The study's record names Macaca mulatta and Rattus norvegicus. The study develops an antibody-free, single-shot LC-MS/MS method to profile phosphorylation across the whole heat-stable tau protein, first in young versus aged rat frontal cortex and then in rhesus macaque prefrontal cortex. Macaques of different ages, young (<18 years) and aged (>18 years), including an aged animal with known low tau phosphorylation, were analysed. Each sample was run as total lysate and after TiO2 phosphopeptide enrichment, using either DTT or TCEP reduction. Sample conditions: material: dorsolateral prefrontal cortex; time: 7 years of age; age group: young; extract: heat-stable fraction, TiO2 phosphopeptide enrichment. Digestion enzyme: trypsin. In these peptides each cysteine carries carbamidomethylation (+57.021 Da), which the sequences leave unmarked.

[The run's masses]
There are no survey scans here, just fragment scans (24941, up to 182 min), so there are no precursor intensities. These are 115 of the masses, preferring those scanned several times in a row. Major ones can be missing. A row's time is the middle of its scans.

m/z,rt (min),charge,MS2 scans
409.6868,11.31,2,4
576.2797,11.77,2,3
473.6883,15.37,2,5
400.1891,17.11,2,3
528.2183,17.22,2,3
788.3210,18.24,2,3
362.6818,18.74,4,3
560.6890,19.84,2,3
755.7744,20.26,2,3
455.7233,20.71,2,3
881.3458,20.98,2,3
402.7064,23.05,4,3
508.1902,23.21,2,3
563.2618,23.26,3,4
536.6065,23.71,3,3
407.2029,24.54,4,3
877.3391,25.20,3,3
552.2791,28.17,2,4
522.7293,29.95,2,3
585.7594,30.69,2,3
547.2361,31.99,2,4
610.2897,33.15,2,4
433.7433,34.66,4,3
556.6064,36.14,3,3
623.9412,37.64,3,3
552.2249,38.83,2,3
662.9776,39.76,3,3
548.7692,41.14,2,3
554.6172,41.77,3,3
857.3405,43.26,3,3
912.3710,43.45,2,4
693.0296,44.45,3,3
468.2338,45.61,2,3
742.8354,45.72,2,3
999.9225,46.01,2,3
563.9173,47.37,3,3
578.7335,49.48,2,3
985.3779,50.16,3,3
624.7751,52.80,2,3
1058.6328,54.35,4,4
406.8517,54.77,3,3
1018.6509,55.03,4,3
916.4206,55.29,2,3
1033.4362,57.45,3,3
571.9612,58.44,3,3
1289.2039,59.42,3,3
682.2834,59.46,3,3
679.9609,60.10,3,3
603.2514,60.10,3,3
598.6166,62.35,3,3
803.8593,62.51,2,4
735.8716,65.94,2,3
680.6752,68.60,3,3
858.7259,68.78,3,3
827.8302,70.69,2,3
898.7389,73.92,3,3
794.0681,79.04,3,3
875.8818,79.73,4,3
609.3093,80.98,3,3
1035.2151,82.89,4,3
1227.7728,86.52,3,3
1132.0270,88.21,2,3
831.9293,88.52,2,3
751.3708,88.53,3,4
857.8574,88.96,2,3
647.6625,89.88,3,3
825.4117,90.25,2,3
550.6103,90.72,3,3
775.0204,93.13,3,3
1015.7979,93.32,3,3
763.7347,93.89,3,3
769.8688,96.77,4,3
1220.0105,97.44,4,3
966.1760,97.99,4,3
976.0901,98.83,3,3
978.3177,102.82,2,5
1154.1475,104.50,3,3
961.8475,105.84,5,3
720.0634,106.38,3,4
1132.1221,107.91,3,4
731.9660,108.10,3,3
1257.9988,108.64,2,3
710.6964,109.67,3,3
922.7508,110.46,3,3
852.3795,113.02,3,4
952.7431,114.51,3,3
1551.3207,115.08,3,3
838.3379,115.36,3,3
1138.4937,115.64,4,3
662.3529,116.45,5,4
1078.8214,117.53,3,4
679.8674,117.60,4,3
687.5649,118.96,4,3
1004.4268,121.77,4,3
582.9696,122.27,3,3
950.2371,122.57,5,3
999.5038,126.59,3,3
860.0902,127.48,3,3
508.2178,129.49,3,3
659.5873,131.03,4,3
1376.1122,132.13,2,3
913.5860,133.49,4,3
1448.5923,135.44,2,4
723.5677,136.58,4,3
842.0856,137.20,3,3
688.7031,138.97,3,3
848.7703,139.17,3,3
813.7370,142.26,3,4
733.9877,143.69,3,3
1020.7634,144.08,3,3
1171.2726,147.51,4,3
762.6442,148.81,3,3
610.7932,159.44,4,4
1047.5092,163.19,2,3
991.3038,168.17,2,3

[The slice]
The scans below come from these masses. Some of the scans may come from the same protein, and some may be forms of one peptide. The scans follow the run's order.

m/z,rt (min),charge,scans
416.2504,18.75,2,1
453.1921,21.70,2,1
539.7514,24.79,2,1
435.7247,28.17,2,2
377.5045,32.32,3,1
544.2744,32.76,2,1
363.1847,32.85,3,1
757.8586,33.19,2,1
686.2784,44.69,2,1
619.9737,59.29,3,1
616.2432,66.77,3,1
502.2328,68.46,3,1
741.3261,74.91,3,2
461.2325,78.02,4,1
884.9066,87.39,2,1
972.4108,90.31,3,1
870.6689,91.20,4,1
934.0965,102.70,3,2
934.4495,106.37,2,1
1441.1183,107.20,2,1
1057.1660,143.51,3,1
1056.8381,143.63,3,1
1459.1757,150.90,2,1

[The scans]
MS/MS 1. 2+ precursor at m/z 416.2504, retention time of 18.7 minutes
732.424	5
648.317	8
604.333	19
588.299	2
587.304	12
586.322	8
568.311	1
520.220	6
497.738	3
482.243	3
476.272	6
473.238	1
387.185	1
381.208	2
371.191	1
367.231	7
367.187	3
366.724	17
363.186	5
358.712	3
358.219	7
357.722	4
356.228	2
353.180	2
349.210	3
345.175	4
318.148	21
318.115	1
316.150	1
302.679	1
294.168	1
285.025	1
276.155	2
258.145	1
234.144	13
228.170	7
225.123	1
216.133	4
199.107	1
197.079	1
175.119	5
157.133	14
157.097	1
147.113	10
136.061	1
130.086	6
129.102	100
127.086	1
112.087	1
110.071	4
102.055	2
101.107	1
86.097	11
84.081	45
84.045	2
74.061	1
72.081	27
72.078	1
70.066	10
Best candidate: VKQIESK, 90%
Fragment matches:
- 147.113: y1
- 234.144: y2
- 363.186: y3
- 476.272: y4
- 604.333: y5
- 732.424: y6
- 228.170: b2
- 356.228: b3
- 129.102: y1-H2O
- 130.086: y1-NH3
- 216.133: y2-H2O
- 345.175: y3-H2O
- 586.322: y5-H2O
- 587.304: y5-NH3
- 353.180: int. QIE-H2O
- 371.191: int. QIE
- 72.081: V immonium
- 84.045: E-H2O immonium
- 84.081: K-NH3 immonium
- 86.097: L/I immonium
- 101.107: K immonium
- 102.055: E immonium

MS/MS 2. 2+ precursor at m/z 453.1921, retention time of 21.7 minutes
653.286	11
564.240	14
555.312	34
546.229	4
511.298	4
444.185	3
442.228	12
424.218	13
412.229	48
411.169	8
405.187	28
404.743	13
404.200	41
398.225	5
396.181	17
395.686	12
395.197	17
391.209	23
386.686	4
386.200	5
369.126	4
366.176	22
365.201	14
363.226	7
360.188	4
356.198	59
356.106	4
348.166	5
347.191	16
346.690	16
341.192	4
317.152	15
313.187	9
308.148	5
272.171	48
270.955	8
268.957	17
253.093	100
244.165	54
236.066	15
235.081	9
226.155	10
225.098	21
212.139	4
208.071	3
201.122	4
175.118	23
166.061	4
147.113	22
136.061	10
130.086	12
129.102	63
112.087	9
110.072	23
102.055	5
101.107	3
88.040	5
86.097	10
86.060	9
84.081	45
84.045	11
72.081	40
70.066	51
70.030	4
Best candidate: DHIES[Phospho]PK, 99%
Fragment matches:
- 147.113: y1
- 244.165: y2
- 653.286: y5
- 253.093: b2
- 366.176: b3
- 129.102: y1-H2O
- 130.086: y1-NH3
- 226.155: y2-H2O
- 313.187: y3-H3PO4
- 442.228: y4-H3PO4
- 555.312: y5-H3PO4
- 346.690: y6-H3PO4^2+
- 235.081: b2-H2O
- 348.166: b3-H2O
- 564.240: b5-H3PO4
- 88.040: a1
- 225.098: a2
- 404.200: parent-H3PO4^2+
- 444.185: parent-H2O^2+
- 70.066: P immonium
- 84.045: E-H2O immonium
- 84.081: K-NH3 immonium
- 86.097: L/I immonium
- 101.107: K immonium
- 102.055: E immonium
- 110.072: H immonium

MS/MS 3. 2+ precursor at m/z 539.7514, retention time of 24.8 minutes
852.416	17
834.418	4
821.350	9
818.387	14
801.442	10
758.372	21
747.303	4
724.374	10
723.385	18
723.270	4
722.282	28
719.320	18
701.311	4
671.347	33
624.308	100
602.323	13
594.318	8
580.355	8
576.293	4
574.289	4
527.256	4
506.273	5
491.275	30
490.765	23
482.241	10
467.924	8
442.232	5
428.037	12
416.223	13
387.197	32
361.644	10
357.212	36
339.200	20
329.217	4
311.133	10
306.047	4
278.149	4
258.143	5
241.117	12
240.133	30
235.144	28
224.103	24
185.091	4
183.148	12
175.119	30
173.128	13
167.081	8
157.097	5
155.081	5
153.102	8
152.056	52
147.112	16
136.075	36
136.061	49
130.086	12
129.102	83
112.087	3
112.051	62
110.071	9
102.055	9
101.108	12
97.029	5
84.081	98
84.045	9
Best candidate: KEVPAS[Phospho]PDR, 99%
Fragment matches:
- 175.119: y1
- 387.197: y3
- 722.282: y6
- 361.644: y6^2+
- 821.350: y7
- 258.143: b2
- 357.212: b3
- 527.256: y5-H3PO4
- 624.308: y6-H3PO4
- 852.416: y8-H3PO4
- 240.133: b2-H2O
- 241.117: b2-NH3
- 339.200: b3-H2O
- 594.318: b6-H3PO4
- 101.108: a1
- 329.217: a3
- 84.045: E-H2O immonium
- 84.081: K-NH3 immonium
- 102.055: E immonium
- 112.087: R-NH3 immonium

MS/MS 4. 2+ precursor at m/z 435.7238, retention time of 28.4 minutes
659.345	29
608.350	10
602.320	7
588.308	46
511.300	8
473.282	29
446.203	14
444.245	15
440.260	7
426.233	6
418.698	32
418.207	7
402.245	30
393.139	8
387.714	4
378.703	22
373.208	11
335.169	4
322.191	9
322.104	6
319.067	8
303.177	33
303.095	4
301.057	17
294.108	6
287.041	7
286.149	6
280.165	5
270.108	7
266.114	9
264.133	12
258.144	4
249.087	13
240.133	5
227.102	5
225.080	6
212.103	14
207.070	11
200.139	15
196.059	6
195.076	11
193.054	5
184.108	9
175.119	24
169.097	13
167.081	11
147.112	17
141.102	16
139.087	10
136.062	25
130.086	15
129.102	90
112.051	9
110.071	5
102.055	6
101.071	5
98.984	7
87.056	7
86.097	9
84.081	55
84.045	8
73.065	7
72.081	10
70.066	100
Best candidate: NPADAVQR, 99%
Fragment matches:
- 175.119: y1
- 303.177: y2
- 402.245: y3
- 473.282: y4
- 588.308: y5
- 659.345: y6
- 378.703: y7^2+
- 212.103: b2
- 286.149: y2-NH3
- 195.076: b2-NH3
- 266.114: b3-NH3
- 87.056: a1
- 184.108: a2
- 70.066: P immonium
- 72.081: V immonium
- 84.045: Q-NH3 immonium
- 101.071: Q immonium

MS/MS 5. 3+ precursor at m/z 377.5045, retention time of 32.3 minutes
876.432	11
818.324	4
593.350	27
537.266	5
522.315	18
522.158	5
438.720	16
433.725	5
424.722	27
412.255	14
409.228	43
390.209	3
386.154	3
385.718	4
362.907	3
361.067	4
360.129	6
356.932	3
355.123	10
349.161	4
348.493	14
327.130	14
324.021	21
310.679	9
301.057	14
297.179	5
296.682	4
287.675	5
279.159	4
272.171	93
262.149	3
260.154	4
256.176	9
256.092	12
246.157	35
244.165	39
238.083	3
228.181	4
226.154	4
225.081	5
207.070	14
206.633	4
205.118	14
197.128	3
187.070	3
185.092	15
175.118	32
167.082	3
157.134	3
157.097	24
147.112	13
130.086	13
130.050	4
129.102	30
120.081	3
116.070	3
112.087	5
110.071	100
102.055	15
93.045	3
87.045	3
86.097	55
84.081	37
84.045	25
Best candidate: SPS[Phospho]GEALHPR, 65%; S[Phospho]PSGEALHPR, 35%
Fragment matches, assuming the first:
- 175.118: y1
- 272.171: y2
- 409.228: y3
- 205.118: y3^2+
- 522.315: y4
- 593.350: y5
- 297.179: y5^2+
- 390.209: y7^2+
- 348.493: y9^3+
- 185.092: b2
- 424.722: y8-H3PO4^2+
- 167.082: b2-H2O
- 157.097: a2
- 187.070: int. GE
- 522.158: int. PS[Phospho]GEA
- 84.045: E-H2O immonium
- 86.097: L/I immonium
- 102.055: E immonium
- 110.071: H immonium
- 112.087: R-NH3 immonium

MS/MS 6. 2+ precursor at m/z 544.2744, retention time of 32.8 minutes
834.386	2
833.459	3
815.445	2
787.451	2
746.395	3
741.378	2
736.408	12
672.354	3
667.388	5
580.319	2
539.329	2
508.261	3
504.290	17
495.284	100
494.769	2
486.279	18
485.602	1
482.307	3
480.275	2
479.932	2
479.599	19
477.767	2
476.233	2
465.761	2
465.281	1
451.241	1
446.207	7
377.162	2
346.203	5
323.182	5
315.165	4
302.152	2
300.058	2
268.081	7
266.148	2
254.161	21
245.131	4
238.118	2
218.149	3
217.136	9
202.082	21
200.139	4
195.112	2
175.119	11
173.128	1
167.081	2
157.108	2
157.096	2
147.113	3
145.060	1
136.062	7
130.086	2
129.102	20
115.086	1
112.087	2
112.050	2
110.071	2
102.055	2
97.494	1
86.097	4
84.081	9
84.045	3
Best candidate: RPS[Phospho]QGPPIR, 99%
Fragment matches:
- 175.119: y1
- 482.307: y4
- 539.329: y5
- 667.388: y6
- 834.386: y7
- 254.161: b2
- 157.108: y1-H2O
- 465.281: y4-NH3
- 736.408: y7-H3PO4
- 833.459: y8-H3PO4
- 323.182: b3-H3PO4
- 451.241: b4-H3PO4
- 508.261: b5-H3PO4
- 815.445: b8-H3PO4
- 495.284: parent-H3PO4^2+
- 195.112: int. PP
- 84.045: Q-NH3 immonium
- 86.097: L/I immonium
- 112.087: R-NH3 immonium

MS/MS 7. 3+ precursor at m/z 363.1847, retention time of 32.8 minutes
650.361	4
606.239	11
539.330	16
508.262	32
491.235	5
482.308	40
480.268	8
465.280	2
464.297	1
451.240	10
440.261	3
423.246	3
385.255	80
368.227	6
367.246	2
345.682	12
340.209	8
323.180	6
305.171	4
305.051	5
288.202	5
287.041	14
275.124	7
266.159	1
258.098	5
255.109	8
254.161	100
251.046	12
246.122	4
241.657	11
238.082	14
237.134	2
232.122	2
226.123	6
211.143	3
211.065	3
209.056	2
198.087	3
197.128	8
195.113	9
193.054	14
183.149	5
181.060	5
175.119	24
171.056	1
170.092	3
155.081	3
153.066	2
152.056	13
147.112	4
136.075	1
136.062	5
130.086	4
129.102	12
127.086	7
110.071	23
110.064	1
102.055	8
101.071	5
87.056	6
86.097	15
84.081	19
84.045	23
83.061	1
The same neutral mass as scan 6, at another charge and at about the same time. Shared peaks include that scan's b2, y1, y4 and y5.
Best candidate: RPS[Phospho]QGPPIR, 99%
Fragment matches:
- 175.119: y1
- 288.202: y2
- 385.255: y3
- 482.308: y4
- 241.657: y4^2+
- 539.330: y5
- 254.161: b2
- 606.239: b5
- 367.246: y3-H2O
- 368.227: y3-NH3
- 464.297: y4-H2O
- 465.280: y4-NH3
- 650.361: y6-NH3
- 237.134: b2-NH3
- 323.180: b3-H3PO4
- 451.240: b4-H3PO4
- 226.123: b4-H3PO4^2+
- 508.262: b5-H3PO4
- 127.086: int. GP-CO
- 155.081: int. GP
- 183.149: int. PI-CO
- 195.113: int. PP
- 211.143: int. PI
- 84.045: Q-NH3 immonium
- 86.097: L/I immonium
- 101.071: Q immonium

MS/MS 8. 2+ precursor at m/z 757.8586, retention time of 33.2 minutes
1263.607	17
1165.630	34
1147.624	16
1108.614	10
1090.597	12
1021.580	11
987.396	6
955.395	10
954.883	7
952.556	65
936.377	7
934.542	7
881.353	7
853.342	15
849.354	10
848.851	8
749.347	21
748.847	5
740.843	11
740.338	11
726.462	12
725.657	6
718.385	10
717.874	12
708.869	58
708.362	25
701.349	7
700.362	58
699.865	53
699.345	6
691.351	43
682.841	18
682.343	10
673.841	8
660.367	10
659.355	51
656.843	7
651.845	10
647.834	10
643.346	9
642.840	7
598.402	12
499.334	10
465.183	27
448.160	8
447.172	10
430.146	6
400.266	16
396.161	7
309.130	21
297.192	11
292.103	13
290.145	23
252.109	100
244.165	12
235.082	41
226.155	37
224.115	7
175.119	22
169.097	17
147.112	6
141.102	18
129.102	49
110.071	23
Best candidate: NHGSS[Phospho]PEQVVRPK, 98%
Fragment matches:
- 147.112: y1
- 244.165: y2
- 400.266: y3
- 499.334: y4
- 598.402: y5
- 726.462: y6
- 952.556: y8
- 1263.607: y11
- 252.109: b2
- 309.130: b3
- 396.161: b4
- 129.102: y1-H2O
- 226.155: y2-H2O
- 934.542: y8-H2O
- 1021.580: y9-H3PO4
- 1108.614: y10-H3PO4
- 1165.630: y11-H3PO4
- 651.845: y12-H3PO4^2+
- 235.082: b2-NH3
- 292.103: b3-NH3
- 465.183: b5-H3PO4
- 224.115: a2
- 708.869: parent-H3PO4^2+
- 748.847: parent-H2O^2+
- 749.347: parent-NH3^2+
- 110.071: H immonium

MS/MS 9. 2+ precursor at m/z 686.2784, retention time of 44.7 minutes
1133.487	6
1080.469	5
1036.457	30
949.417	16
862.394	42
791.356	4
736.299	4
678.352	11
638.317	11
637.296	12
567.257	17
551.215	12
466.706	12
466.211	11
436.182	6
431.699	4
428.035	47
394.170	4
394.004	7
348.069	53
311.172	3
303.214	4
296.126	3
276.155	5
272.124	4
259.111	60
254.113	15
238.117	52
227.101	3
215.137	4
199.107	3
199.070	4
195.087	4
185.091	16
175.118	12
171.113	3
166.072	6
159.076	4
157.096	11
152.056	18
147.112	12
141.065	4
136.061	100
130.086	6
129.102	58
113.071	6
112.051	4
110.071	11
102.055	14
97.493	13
Best candidate: S[Phospho]APSSPTLDCEK, 99%
Fragment matches:
- 147.112: y1
- 276.155: y2
- 436.182: y3
- 551.215: y4
- 862.394: y7
- 431.699: y7^2+
- 949.417: y8
- 1036.457: y9
- 567.257: y10^2+
- 129.102: y1-H2O
- 130.086: y1-NH3
- 466.211: y8-H2O^2+
- 466.706: y8-NH3^2+
- 141.065: b2-H3PO4
- 238.117: b3-H3PO4
- 637.296: parent-H3PO4^2+
- 254.113: int. PSS-H2O
- 272.124: int. PSS
- 102.055: E immonium

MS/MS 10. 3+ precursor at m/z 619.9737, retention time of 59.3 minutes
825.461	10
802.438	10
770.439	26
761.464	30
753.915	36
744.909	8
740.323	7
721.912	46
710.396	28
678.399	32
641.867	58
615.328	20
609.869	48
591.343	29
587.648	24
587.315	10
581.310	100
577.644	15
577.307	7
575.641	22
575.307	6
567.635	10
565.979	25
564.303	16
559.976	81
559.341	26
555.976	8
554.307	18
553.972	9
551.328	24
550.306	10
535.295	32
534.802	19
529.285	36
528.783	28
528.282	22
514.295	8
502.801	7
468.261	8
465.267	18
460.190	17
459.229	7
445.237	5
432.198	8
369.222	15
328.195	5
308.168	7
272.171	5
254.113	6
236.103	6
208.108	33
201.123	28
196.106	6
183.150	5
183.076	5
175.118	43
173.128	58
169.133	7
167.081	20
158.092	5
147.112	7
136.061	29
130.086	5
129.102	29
Best candidate: SS[Phospho]PSHTISRPIPM[Oxidation]PVR, 70%; S[Phospho]SPSHTISRPIPM[Oxidation]PVR, 30%
Fragment matches, assuming the first:
- 175.118: y1
- 615.328: y5
- 308.168: y5^2+
- 825.461: y7
- 534.802: y9^2+
- 591.343: y10^2+
- 641.867: y11^2+
- 710.396: y12^2+
- 753.915: y13^2+
- 802.438: y14^2+
- 535.295: y14^3+
- 158.092: y1-NH3
- 551.328: y5-CH4SO
- 761.464: y7-CH4SO
- 502.801: y9-CH4SO^2+
- 559.341: y10-CH4SO^2+
- 609.869: y11-CH4SO^2+
- 678.399: y12-CH4SO^2+
- 721.912: y13-CH4SO^2+
- 744.909: y13-H2O^2+
- 770.439: y14-CH4SO^2+
- 254.113: b3-H3PO4
- 587.315: parent-H3PO4^3+

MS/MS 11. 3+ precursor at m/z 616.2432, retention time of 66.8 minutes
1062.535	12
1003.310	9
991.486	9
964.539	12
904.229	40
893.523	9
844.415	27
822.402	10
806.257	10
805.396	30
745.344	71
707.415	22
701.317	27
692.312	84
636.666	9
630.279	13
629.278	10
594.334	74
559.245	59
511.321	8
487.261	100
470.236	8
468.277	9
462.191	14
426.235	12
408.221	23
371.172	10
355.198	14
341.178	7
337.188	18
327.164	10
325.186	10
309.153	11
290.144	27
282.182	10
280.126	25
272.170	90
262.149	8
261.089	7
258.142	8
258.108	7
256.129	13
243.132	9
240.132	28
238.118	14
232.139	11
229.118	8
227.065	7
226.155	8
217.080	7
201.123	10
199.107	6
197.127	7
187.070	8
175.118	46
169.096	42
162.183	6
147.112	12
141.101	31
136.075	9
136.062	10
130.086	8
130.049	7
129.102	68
Best candidate: VPS[Phospho]S[Phospho]DEEVVEEPQSR, 99%
Fragment matches:
- 175.118: y1
- 262.149: y2
- 487.261: y4
- 745.344: y6
- 844.415: y7
- 197.127: b2
- 904.229: b7
- 1003.310: b8
- 470.236: y4-NH3
- 806.257: b7-H3PO4

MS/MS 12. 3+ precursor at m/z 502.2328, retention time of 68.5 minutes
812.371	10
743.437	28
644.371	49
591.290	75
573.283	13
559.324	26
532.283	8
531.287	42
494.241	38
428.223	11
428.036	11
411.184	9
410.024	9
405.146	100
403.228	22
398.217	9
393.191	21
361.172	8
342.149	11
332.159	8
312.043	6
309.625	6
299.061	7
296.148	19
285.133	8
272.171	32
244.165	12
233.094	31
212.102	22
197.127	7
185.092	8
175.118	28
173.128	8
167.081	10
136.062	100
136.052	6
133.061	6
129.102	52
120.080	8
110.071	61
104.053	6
Best candidate: KPFSVS[Phospho]STPTMSR, 45%; KPFSVSS[Phospho]TPTMSR, 25%; KPFSVSST[Phospho]PTMSR, 15%
Fragment matches, assuming the first:
- 175.118: y1
- 393.191: y3
- 494.241: y4
- 591.290: y5
- 296.148: y5^2+
- 559.324: b5
- 573.283: y5-H2O
- 332.159: int. PFS
- 104.053: M immonium
- 120.080: F immonium

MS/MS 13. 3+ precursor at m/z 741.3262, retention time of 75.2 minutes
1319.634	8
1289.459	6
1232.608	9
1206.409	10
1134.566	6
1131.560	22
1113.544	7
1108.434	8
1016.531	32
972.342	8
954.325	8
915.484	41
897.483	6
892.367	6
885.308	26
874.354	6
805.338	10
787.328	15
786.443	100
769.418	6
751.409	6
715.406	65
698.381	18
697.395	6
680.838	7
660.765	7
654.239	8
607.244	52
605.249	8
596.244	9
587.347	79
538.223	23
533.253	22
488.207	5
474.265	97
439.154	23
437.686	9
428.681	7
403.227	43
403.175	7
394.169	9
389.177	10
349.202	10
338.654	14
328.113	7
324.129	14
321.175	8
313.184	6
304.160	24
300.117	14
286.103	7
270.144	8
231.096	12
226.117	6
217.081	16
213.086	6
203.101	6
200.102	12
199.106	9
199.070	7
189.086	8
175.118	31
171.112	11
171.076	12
Best candidate: DAHDVS[Phospho]PTSTDTEAQLAVER, 99%
Fragment matches:
- 175.118: y1
- 304.160: y2
- 403.227: y3
- 474.265: y4
- 587.347: y5
- 715.406: y6
- 786.443: y7
- 915.484: y8
- 1016.531: y9
- 1131.560: y10
- 1232.608: y11
- 1319.634: y12
- 324.129: b3
- 439.154: b4
- 538.223: b5
- 654.239: b12^2+
- 697.395: y6-H2O
- 698.381: y6-NH3
- 349.202: y6-H2O^2+
- 769.418: y7-NH3
- 1113.544: y10-H2O
- 607.244: b6-H3PO4
- 805.338: b8-H3PO4
- 885.308: b8-H2O
- 403.175: b8-H3PO4^2+
- 892.367: b9-H3PO4
- 972.342: b9-H2O
- 1289.459: b12-H2O
- 605.249: b12-H3PO4^2+
- 171.076: int. TS-H2O
- 171.112: int. AV
- 189.086: int. TS
- 199.070: int. TD-H2O
- 199.106: int. PT
- 200.102: int. AQ
- 203.101: int. TE-CO
- 213.086: int. TE-H2O
- 217.081: int. TD
- 231.096: int. TE
- 313.184: int. AQL

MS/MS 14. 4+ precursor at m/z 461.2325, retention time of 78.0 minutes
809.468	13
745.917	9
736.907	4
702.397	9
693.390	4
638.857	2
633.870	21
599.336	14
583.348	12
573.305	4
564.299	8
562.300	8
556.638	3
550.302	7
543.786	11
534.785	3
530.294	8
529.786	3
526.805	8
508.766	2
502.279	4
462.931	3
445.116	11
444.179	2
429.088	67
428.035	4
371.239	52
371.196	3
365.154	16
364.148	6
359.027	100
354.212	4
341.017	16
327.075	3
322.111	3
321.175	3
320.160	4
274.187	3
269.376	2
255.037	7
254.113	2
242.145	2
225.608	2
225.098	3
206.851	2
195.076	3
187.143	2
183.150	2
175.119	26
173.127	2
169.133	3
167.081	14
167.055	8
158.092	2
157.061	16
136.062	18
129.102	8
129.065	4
Best candidate: SS[Phospho]PSHTISRPIPMPVR, 75%; S[Phospho]SPSHTISRPIPMPVR, 25%
Fragment matches, assuming the first:
- 175.119: y1
- 274.187: y2
- 371.239: y3
- 502.279: y4
- 599.336: y5
- 809.468: y7
- 526.805: y9^2+
- 583.348: y10^2+
- 633.870: y11^2+
- 702.397: y12^2+
- 745.917: y13^2+
- 255.037: b2
- 158.092: y1-NH3
- 354.212: y3-NH3
- 693.390: y12-H2O^2+
- 736.907: y13-H2O^2+
- 157.061: b2-H3PO4
- 254.113: b3-H3PO4
- 573.305: b11-H3PO4^2+

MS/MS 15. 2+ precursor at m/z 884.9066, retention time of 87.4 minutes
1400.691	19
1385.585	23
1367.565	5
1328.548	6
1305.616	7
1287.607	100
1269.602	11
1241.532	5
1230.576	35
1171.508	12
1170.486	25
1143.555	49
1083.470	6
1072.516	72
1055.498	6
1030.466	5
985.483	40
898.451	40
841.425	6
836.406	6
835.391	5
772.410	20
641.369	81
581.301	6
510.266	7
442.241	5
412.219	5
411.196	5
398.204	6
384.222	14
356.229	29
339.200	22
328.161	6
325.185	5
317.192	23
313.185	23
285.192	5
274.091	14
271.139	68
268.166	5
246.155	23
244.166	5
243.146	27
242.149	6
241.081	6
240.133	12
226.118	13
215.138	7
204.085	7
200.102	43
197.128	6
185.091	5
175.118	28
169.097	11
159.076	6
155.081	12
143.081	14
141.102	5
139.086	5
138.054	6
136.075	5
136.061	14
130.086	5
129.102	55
Best candidate: AAGALGSASSGS[Phospho]MPNLAAR, 99%
Fragment matches:
- 175.118: y1
- 246.155: y2
- 317.192: y3
- 641.369: y6
- 772.410: y7
- 1083.470: y10
- 1170.486: y11
- 1241.532: y12
- 1328.548: y13
- 1385.585: y14
- 143.081: b2
- 200.102: b3
- 271.139: b4
- 384.222: b5
- 841.425: y8-H3PO4
- 898.451: y9-H3PO4
- 985.483: y10-H3PO4
- 1072.516: y11-H3PO4
- 1143.555: y12-H3PO4
- 1230.576: y13-H3PO4
- 1287.607: y14-H3PO4
- 1367.565: y14-H2O
- 1400.691: y15-H3PO4
- 510.266: b7-H2O
- 581.301: b8-H2O
- 1030.466: b13-H3PO4
- 243.146: a4
- 356.229: a5
- 159.076: int. SA
- 242.149: int. GAL
- 313.185: int. AGAL
- 325.185: int. PNL

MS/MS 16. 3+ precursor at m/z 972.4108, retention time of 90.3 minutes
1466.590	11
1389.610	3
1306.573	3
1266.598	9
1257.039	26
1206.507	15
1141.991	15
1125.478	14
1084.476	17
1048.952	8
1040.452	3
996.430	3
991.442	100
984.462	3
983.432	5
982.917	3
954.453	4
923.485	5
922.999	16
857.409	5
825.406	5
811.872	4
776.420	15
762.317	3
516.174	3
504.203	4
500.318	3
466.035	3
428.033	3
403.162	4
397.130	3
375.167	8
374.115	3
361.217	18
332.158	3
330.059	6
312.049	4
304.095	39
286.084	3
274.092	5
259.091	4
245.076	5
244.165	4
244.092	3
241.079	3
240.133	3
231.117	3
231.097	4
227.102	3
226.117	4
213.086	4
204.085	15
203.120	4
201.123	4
Best candidate: GDMVTEDADPYVRPEDENYENDSVR, 99%
Fragment matches:
- 361.217: y3
- 996.430: y8
- 1125.478: y9
- 1466.590: y12
- 991.442: y16^2+
- 1048.952: y17^2+
- 1084.476: y18^2+
- 1141.991: y19^2+
- 1206.507: y20^2+
- 1257.039: y21^2+
- 1306.573: y22^2+
- 304.095: b3
- 403.162: b4
- 504.203: b5
- 982.917: y16-NH3^2+
- 1040.452: y17-NH3^2+
- 286.084: b3-H2O
- 375.167: a4
- 201.123: int. VT
- 213.086: int. DP
- 227.102: int. PE
- 231.097: int. TE
- 244.092: int. EN
- 245.076: int. ED
- 374.115: int. EDE

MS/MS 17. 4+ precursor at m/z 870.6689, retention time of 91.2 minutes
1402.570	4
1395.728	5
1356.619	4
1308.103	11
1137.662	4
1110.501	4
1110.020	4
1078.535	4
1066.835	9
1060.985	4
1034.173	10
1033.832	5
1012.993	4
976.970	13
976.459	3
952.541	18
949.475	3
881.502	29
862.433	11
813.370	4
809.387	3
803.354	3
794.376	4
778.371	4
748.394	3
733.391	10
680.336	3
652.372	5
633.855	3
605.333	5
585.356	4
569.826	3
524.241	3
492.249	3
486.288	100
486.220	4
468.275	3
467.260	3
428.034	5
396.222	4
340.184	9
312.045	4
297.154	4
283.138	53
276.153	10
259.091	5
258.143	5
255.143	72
Best candidate: GPGAPGLSHLQESQAGS[Phospho]DTDVEEGKAPQAVPLEK, 55%; GPGAPGLSHLQESQAGSDT[Phospho]DVEEGKAPQAVPLEK, 25%
Fragment matches, assuming the first:
- 276.153: y2
- 486.288: y4
- 585.356: y5
- 881.502: y8
- 952.541: y9
- 1137.662: y11
- 633.855: y12^2+
- 1395.728: y13
- 1060.985: y20^2+
- 283.138: b4
- 680.336: b14^2+
- 258.143: y2-H2O
- 468.275: y4-H2O
- 255.143: a4
- 259.091: int. EE
- 297.154: int. APQ
- 340.184: int. PLE
- 396.222: int. PQAV
- 605.333: int. PGLSHL

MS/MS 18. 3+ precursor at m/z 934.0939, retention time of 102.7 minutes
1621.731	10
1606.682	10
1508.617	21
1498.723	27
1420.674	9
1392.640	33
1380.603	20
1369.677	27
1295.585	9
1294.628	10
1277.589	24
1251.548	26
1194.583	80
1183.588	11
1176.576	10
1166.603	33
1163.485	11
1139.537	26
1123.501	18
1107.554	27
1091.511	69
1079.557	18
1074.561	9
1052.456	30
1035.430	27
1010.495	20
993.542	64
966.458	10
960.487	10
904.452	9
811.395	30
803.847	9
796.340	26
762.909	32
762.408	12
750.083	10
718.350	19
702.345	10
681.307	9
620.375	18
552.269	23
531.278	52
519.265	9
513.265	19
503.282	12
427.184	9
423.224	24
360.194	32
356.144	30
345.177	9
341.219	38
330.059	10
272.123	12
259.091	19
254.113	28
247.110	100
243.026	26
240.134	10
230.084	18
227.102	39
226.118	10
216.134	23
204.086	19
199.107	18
Best candidate: GFGTRPLSSGFSPEEAQQQDEEFEK, 90%
Fragment matches:
- 423.224: y3
- 552.269: y4
- 681.307: y5
- 796.340: y6
- 1052.456: y8
- 1251.548: y10
- 1380.603: y11
- 1606.682: y13
- 803.847: y13^2+
- 519.265: b5
- 960.487: b10
- 1107.554: b11
- 1194.583: b12
- 1420.674: b14
- 1035.430: y8-NH3
- 1163.485: y9-NH3
- 1176.576: b12-H2O
- 702.345: b14-NH3^2+
- 1079.557: a11
- 345.177: int. LSSG
- 356.144: int. PEE
- 427.184: int. PEEA

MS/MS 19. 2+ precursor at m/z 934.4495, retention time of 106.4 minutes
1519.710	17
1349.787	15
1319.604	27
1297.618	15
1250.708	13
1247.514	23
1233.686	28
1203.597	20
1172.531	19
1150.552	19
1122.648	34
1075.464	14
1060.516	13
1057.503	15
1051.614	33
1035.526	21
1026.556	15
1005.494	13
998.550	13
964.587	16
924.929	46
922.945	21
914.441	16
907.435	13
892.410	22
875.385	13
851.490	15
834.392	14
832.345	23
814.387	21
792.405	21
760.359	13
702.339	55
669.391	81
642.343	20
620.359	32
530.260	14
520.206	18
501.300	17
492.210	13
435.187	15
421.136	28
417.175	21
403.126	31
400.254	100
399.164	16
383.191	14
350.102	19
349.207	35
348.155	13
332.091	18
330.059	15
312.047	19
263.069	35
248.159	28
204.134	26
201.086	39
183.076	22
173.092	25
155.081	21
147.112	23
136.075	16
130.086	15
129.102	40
Best candidate: M[Oxidation]DSAVQASLS[Phospho]LPATPVGK, 95%
Fragment matches:
- 147.112: y1
- 204.134: y2
- 400.254: y4
- 501.300: y5
- 669.391: y7
- 263.069: b2
- 350.102: b3
- 421.136: b4
- 520.206: b5
- 129.102: y1-H2O
- 130.086: y1-NH3
- 851.490: y9-H3PO4
- 964.587: y10-H3PO4
- 1051.614: y11-H3PO4
- 1122.648: y12-H3PO4
- 1203.597: y12-NH3
- 1250.708: y13-H3PO4
- 332.091: b3-H2O
- 403.126: b4-H2O
- 492.210: a5

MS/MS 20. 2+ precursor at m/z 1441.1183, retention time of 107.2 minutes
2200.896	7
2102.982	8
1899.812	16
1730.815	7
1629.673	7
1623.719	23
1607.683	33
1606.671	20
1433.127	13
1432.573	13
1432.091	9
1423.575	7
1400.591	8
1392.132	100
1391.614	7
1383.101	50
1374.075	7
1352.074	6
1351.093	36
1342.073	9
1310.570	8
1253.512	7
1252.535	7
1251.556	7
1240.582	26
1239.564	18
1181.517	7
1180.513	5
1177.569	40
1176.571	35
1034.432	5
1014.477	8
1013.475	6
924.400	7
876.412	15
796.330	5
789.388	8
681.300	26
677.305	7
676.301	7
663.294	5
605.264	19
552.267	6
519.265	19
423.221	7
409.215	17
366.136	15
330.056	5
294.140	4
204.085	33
Best candidate: GFGTRPLSSGFS[Phospho]PEEAQQQDEEFEK via the M+1 peak, 75%; GFGTRPLS[Phospho]SGFSPEEAQQQDEEFEK via the M+1 peak, 10%; GFGTRPLSS[Phospho]GFSPEEAQQQDEEFEK via the M+1 peak, 5%
Fragment matches, assuming the first:
- 423.221: y3
- 552.267: y4
- 681.300: y5
- 796.330: y6
- 924.400: y7
- 1180.513: y9
- 1251.556: y10
- 1606.671: y13
- 519.265: b5
- 1629.673: b15
- 663.294: y5-H2O
- 1034.432: y8-H2O
- 1176.571: b12-H3PO4
- 677.305: b13-H2O^2+
- 1730.815: b17-H3PO4
- 1391.614: parent-H3PO4^2+
- 1432.091: parent-NH3^2+
- 1177.569: b12-H3PO4 isotope
- 1181.517: y9 isotope
- 1607.683: y13 isotope

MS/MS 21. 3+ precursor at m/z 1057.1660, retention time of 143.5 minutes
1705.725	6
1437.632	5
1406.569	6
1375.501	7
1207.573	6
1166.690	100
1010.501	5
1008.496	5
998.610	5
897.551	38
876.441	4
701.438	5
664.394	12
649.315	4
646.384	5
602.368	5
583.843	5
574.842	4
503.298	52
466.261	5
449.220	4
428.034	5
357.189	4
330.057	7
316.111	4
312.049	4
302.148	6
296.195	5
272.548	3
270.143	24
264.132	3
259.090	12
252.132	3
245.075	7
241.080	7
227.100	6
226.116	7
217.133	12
Best candidate: AQPFGFIDS[Phospho]DTDAEEEGIPATPVVVPMKK via the M+1 peak, 55%; AQPFGFIDSDT[Phospho]DAEEEGIPATPVVVPMKK via the M+1 peak, 25%
Fragment matches, assuming the first:
- 503.298: y4
- 602.368: y5
- 701.438: y6
- 897.551: y8
- 998.610: y9
- 1166.690: y11
- 583.843: y11^2+
- 876.441: b8
- 574.842: y11-H2O^2+
- 226.116: int. QP
- 241.080: int. EE-H2O
- 252.132: int. PAT-H2O
- 259.090: int. EE
- 270.143: int. PAT
- 296.195: int. PVV
- 302.148: int. PFG
- 316.111: int. DAE
- 449.220: int. PFGF
- 466.261: int. PATPV

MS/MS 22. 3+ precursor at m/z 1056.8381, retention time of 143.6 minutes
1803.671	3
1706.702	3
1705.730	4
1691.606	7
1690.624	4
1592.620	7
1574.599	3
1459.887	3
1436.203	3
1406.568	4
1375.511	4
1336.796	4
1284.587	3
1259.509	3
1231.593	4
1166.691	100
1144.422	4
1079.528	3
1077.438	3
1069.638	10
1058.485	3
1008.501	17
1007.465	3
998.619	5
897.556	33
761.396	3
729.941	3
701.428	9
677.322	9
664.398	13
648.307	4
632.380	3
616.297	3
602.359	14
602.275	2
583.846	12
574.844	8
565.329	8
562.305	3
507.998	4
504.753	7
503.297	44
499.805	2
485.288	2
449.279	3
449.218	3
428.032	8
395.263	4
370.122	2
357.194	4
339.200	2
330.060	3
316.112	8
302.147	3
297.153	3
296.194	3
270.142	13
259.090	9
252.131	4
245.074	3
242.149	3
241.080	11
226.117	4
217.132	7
Best candidate: AQPFGFIDS[Phospho]DTDAEEEGIPATPVVVPMKK, 75%; AQPFGFIDSDT[Phospho]DAEEEGIPATPVVVPMKK, 25%
Fragment matches, assuming the first:
- 503.297: y4
- 602.359: y5
- 701.428: y6
- 897.556: y8
- 449.279: y8^2+
- 499.805: y9^2+
- 1069.638: y10
- 1166.691: y11
- 583.846: y11^2+
- 1336.796: y13
- 297.153: b3
- 648.307: b6
- 761.396: b7
- 1259.509: b11
- 1574.599: b14
- 485.288: y4-H2O
- 574.844: y11-H2O^2+
- 1436.203: y27-H3PO4^2+
- 226.117: int. QP
- 241.080: int. EE-H2O
- 252.131: int. PAT-H2O
- 259.090: int. EE
- 270.142: int. PAT
- 296.194: int. PVV
- 302.147: int. PFG
- 316.112: int. DAE
- 339.200: int. GIPA
- 357.194: int. PMK
- 395.263: int. PVVV
- 449.218: int. PFGF
- 565.329: int. PATPVV
- 677.322: int. PFGFID

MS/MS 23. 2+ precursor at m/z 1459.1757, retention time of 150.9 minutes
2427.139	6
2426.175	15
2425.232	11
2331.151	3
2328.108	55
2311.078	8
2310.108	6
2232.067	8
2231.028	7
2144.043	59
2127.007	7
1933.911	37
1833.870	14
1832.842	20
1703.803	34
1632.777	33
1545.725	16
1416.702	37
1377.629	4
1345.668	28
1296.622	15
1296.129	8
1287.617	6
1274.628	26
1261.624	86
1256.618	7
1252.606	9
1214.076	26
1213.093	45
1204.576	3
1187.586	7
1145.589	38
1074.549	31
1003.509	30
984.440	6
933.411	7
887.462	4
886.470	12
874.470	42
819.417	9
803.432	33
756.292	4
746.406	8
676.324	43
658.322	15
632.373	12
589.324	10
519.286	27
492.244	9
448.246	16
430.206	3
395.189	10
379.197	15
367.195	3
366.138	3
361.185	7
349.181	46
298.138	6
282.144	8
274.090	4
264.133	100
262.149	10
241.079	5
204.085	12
Best candidate: LDS[Phospho]PPPSPITEASEAAEAAEAGNLAVSSR, 98%
Fragment matches:
- 262.149: y2
- 349.181: y3
- 448.246: y4
- 519.286: y5
- 632.373: y6
- 746.406: y7
- 803.432: y8
- 874.470: y9
- 1003.509: y10
- 1074.549: y11
- 1145.589: y12
- 1274.628: y13
- 1345.668: y14
- 1416.702: y15
- 1545.725: y16
- 1632.777: y17
- 1703.803: y18
- 1832.842: y19
- 1933.911: y20
- 2144.043: y22
- 2328.108: y24
- 1213.093: y25^2+
- 1261.624: y26^2+
- 984.440: b9
- 1256.618: y13-H2O
- 2127.007: y22-NH3
- 2310.108: y24-H2O
- 2311.078: y24-NH3
- 1204.576: y25-NH3^2+
- 1252.606: y26-H2O^2+
- 1296.129: y27-H3PO4^2+
- 298.138: b3-H3PO4
- 395.189: b4-H3PO4
- 492.244: b5-H3PO4
- 676.324: b7-H3PO4
- 756.292: b7-H2O
- 886.470: b9-H3PO4
- 1187.586: b12-H3PO4
- 264.133: int. PPS-H2O
- 282.144: int. PPS
- 379.197: int. PPPS
- 1296.622: y27-H3PO4^2+ isotope

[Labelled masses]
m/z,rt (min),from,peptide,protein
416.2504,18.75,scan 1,VKQIESK,-
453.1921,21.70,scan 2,DHIES[Phospho]PK,CAMSAP2
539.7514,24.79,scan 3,KEVPAS[Phospho]PDR,TNKS1BP1
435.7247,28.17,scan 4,NPADAVQR,Peptidase S1 domain-containing protein (G7NQN4)
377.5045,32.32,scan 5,SPS[Phospho]GEALHPR (site uncertain),AHSG
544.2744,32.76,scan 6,RPS[Phospho]QGPPIR,TNKS1BP1
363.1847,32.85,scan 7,RPS[Phospho]QGPPIR,TNKS1BP1
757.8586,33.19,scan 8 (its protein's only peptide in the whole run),NHGSS[Phospho]PEQVVRPK,PJA2 (rests on one peptide)
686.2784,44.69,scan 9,S[Phospho]APSSPTLDCEK,Ndel1
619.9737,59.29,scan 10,SS[Phospho]PSHTISRPIPM[Oxidation]PVR (site uncertain),DTNA
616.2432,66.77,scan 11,VPS[Phospho]S[Phospho]DEEVVEEPQSR,TNKS1BP1
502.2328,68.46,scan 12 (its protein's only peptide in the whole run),KPFSVS[Phospho]STPTMSR (site uncertain),Tmf1 (rests on one peptide)
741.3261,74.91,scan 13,DAHDVS[Phospho]PTSTDTEAQLAVER,AHNAK2
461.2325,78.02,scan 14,SS[Phospho]PSHTISRPIPMPVR (site uncertain),DTNA
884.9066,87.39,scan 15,AAGALGSASSGS[Phospho]MPNLAAR,FRMD4A
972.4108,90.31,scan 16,GDMVTEDADPYVRPEDENYENDSVR,DTNA
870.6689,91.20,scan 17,GPGAPGLSHLQESQAGS[Phospho]DTDVEEGKAPQAVPLEK (site uncertain),MDC1
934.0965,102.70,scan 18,GFGTRPLSSGFSPEEAQQQDEEFEK,TNKS1BP1
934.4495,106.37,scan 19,M[Oxidation]DSAVQASLS[Phospho]LPATPVGK,Ndel1
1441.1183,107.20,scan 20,GFGTRPLSSGFS[Phospho]PEEAQQQDEEFEK via the M+1 peak (site uncertain),TNKS1BP1
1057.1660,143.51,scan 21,AQPFGFIDS[Phospho]DTDAEEEGIPATPVVVPMKK via the M+1 peak (site uncertain),MDC1
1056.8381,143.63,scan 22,AQPFGFIDS[Phospho]DTDAEEEGIPATPVVVPMKK (site uncertain),MDC1
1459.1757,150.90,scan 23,LDS[Phospho]PPPSPITEASEAAEAAEAGNLAVSSR,TNKS1BP1

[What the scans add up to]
- Scans 3, 6, 7, 11, 18, 20 and 23: 5 peptides of Tankyrase 1 binding protein 1 (TNKS1BP1, F7E0V9). These scans cover residues 173-181, 492-520, 978-1002, 1545-1553 and 1620-1634 of its 1731 residues.
- Scans 9 and 19: 2 peptides of Nuclear distribution protein nudE-like 1 (Ndel1, Q78PB6, Rattus norvegicus). These scans cover residues 194-223 of its 345 residues.
- Scans 10, 14 and 16: 2 peptides of Dystrobrevin alpha (DTNA, F7ELA6). These scans cover residues 592-607 and 721-745 of its 772 residues.
- Scans 17, 21 and 22: 2 peptides of Mediator of DNA damage checkpoint protein 1 (MDC1, Q5TM68). These scans cover residues 323-351 and 362-395 of its 2173 residues.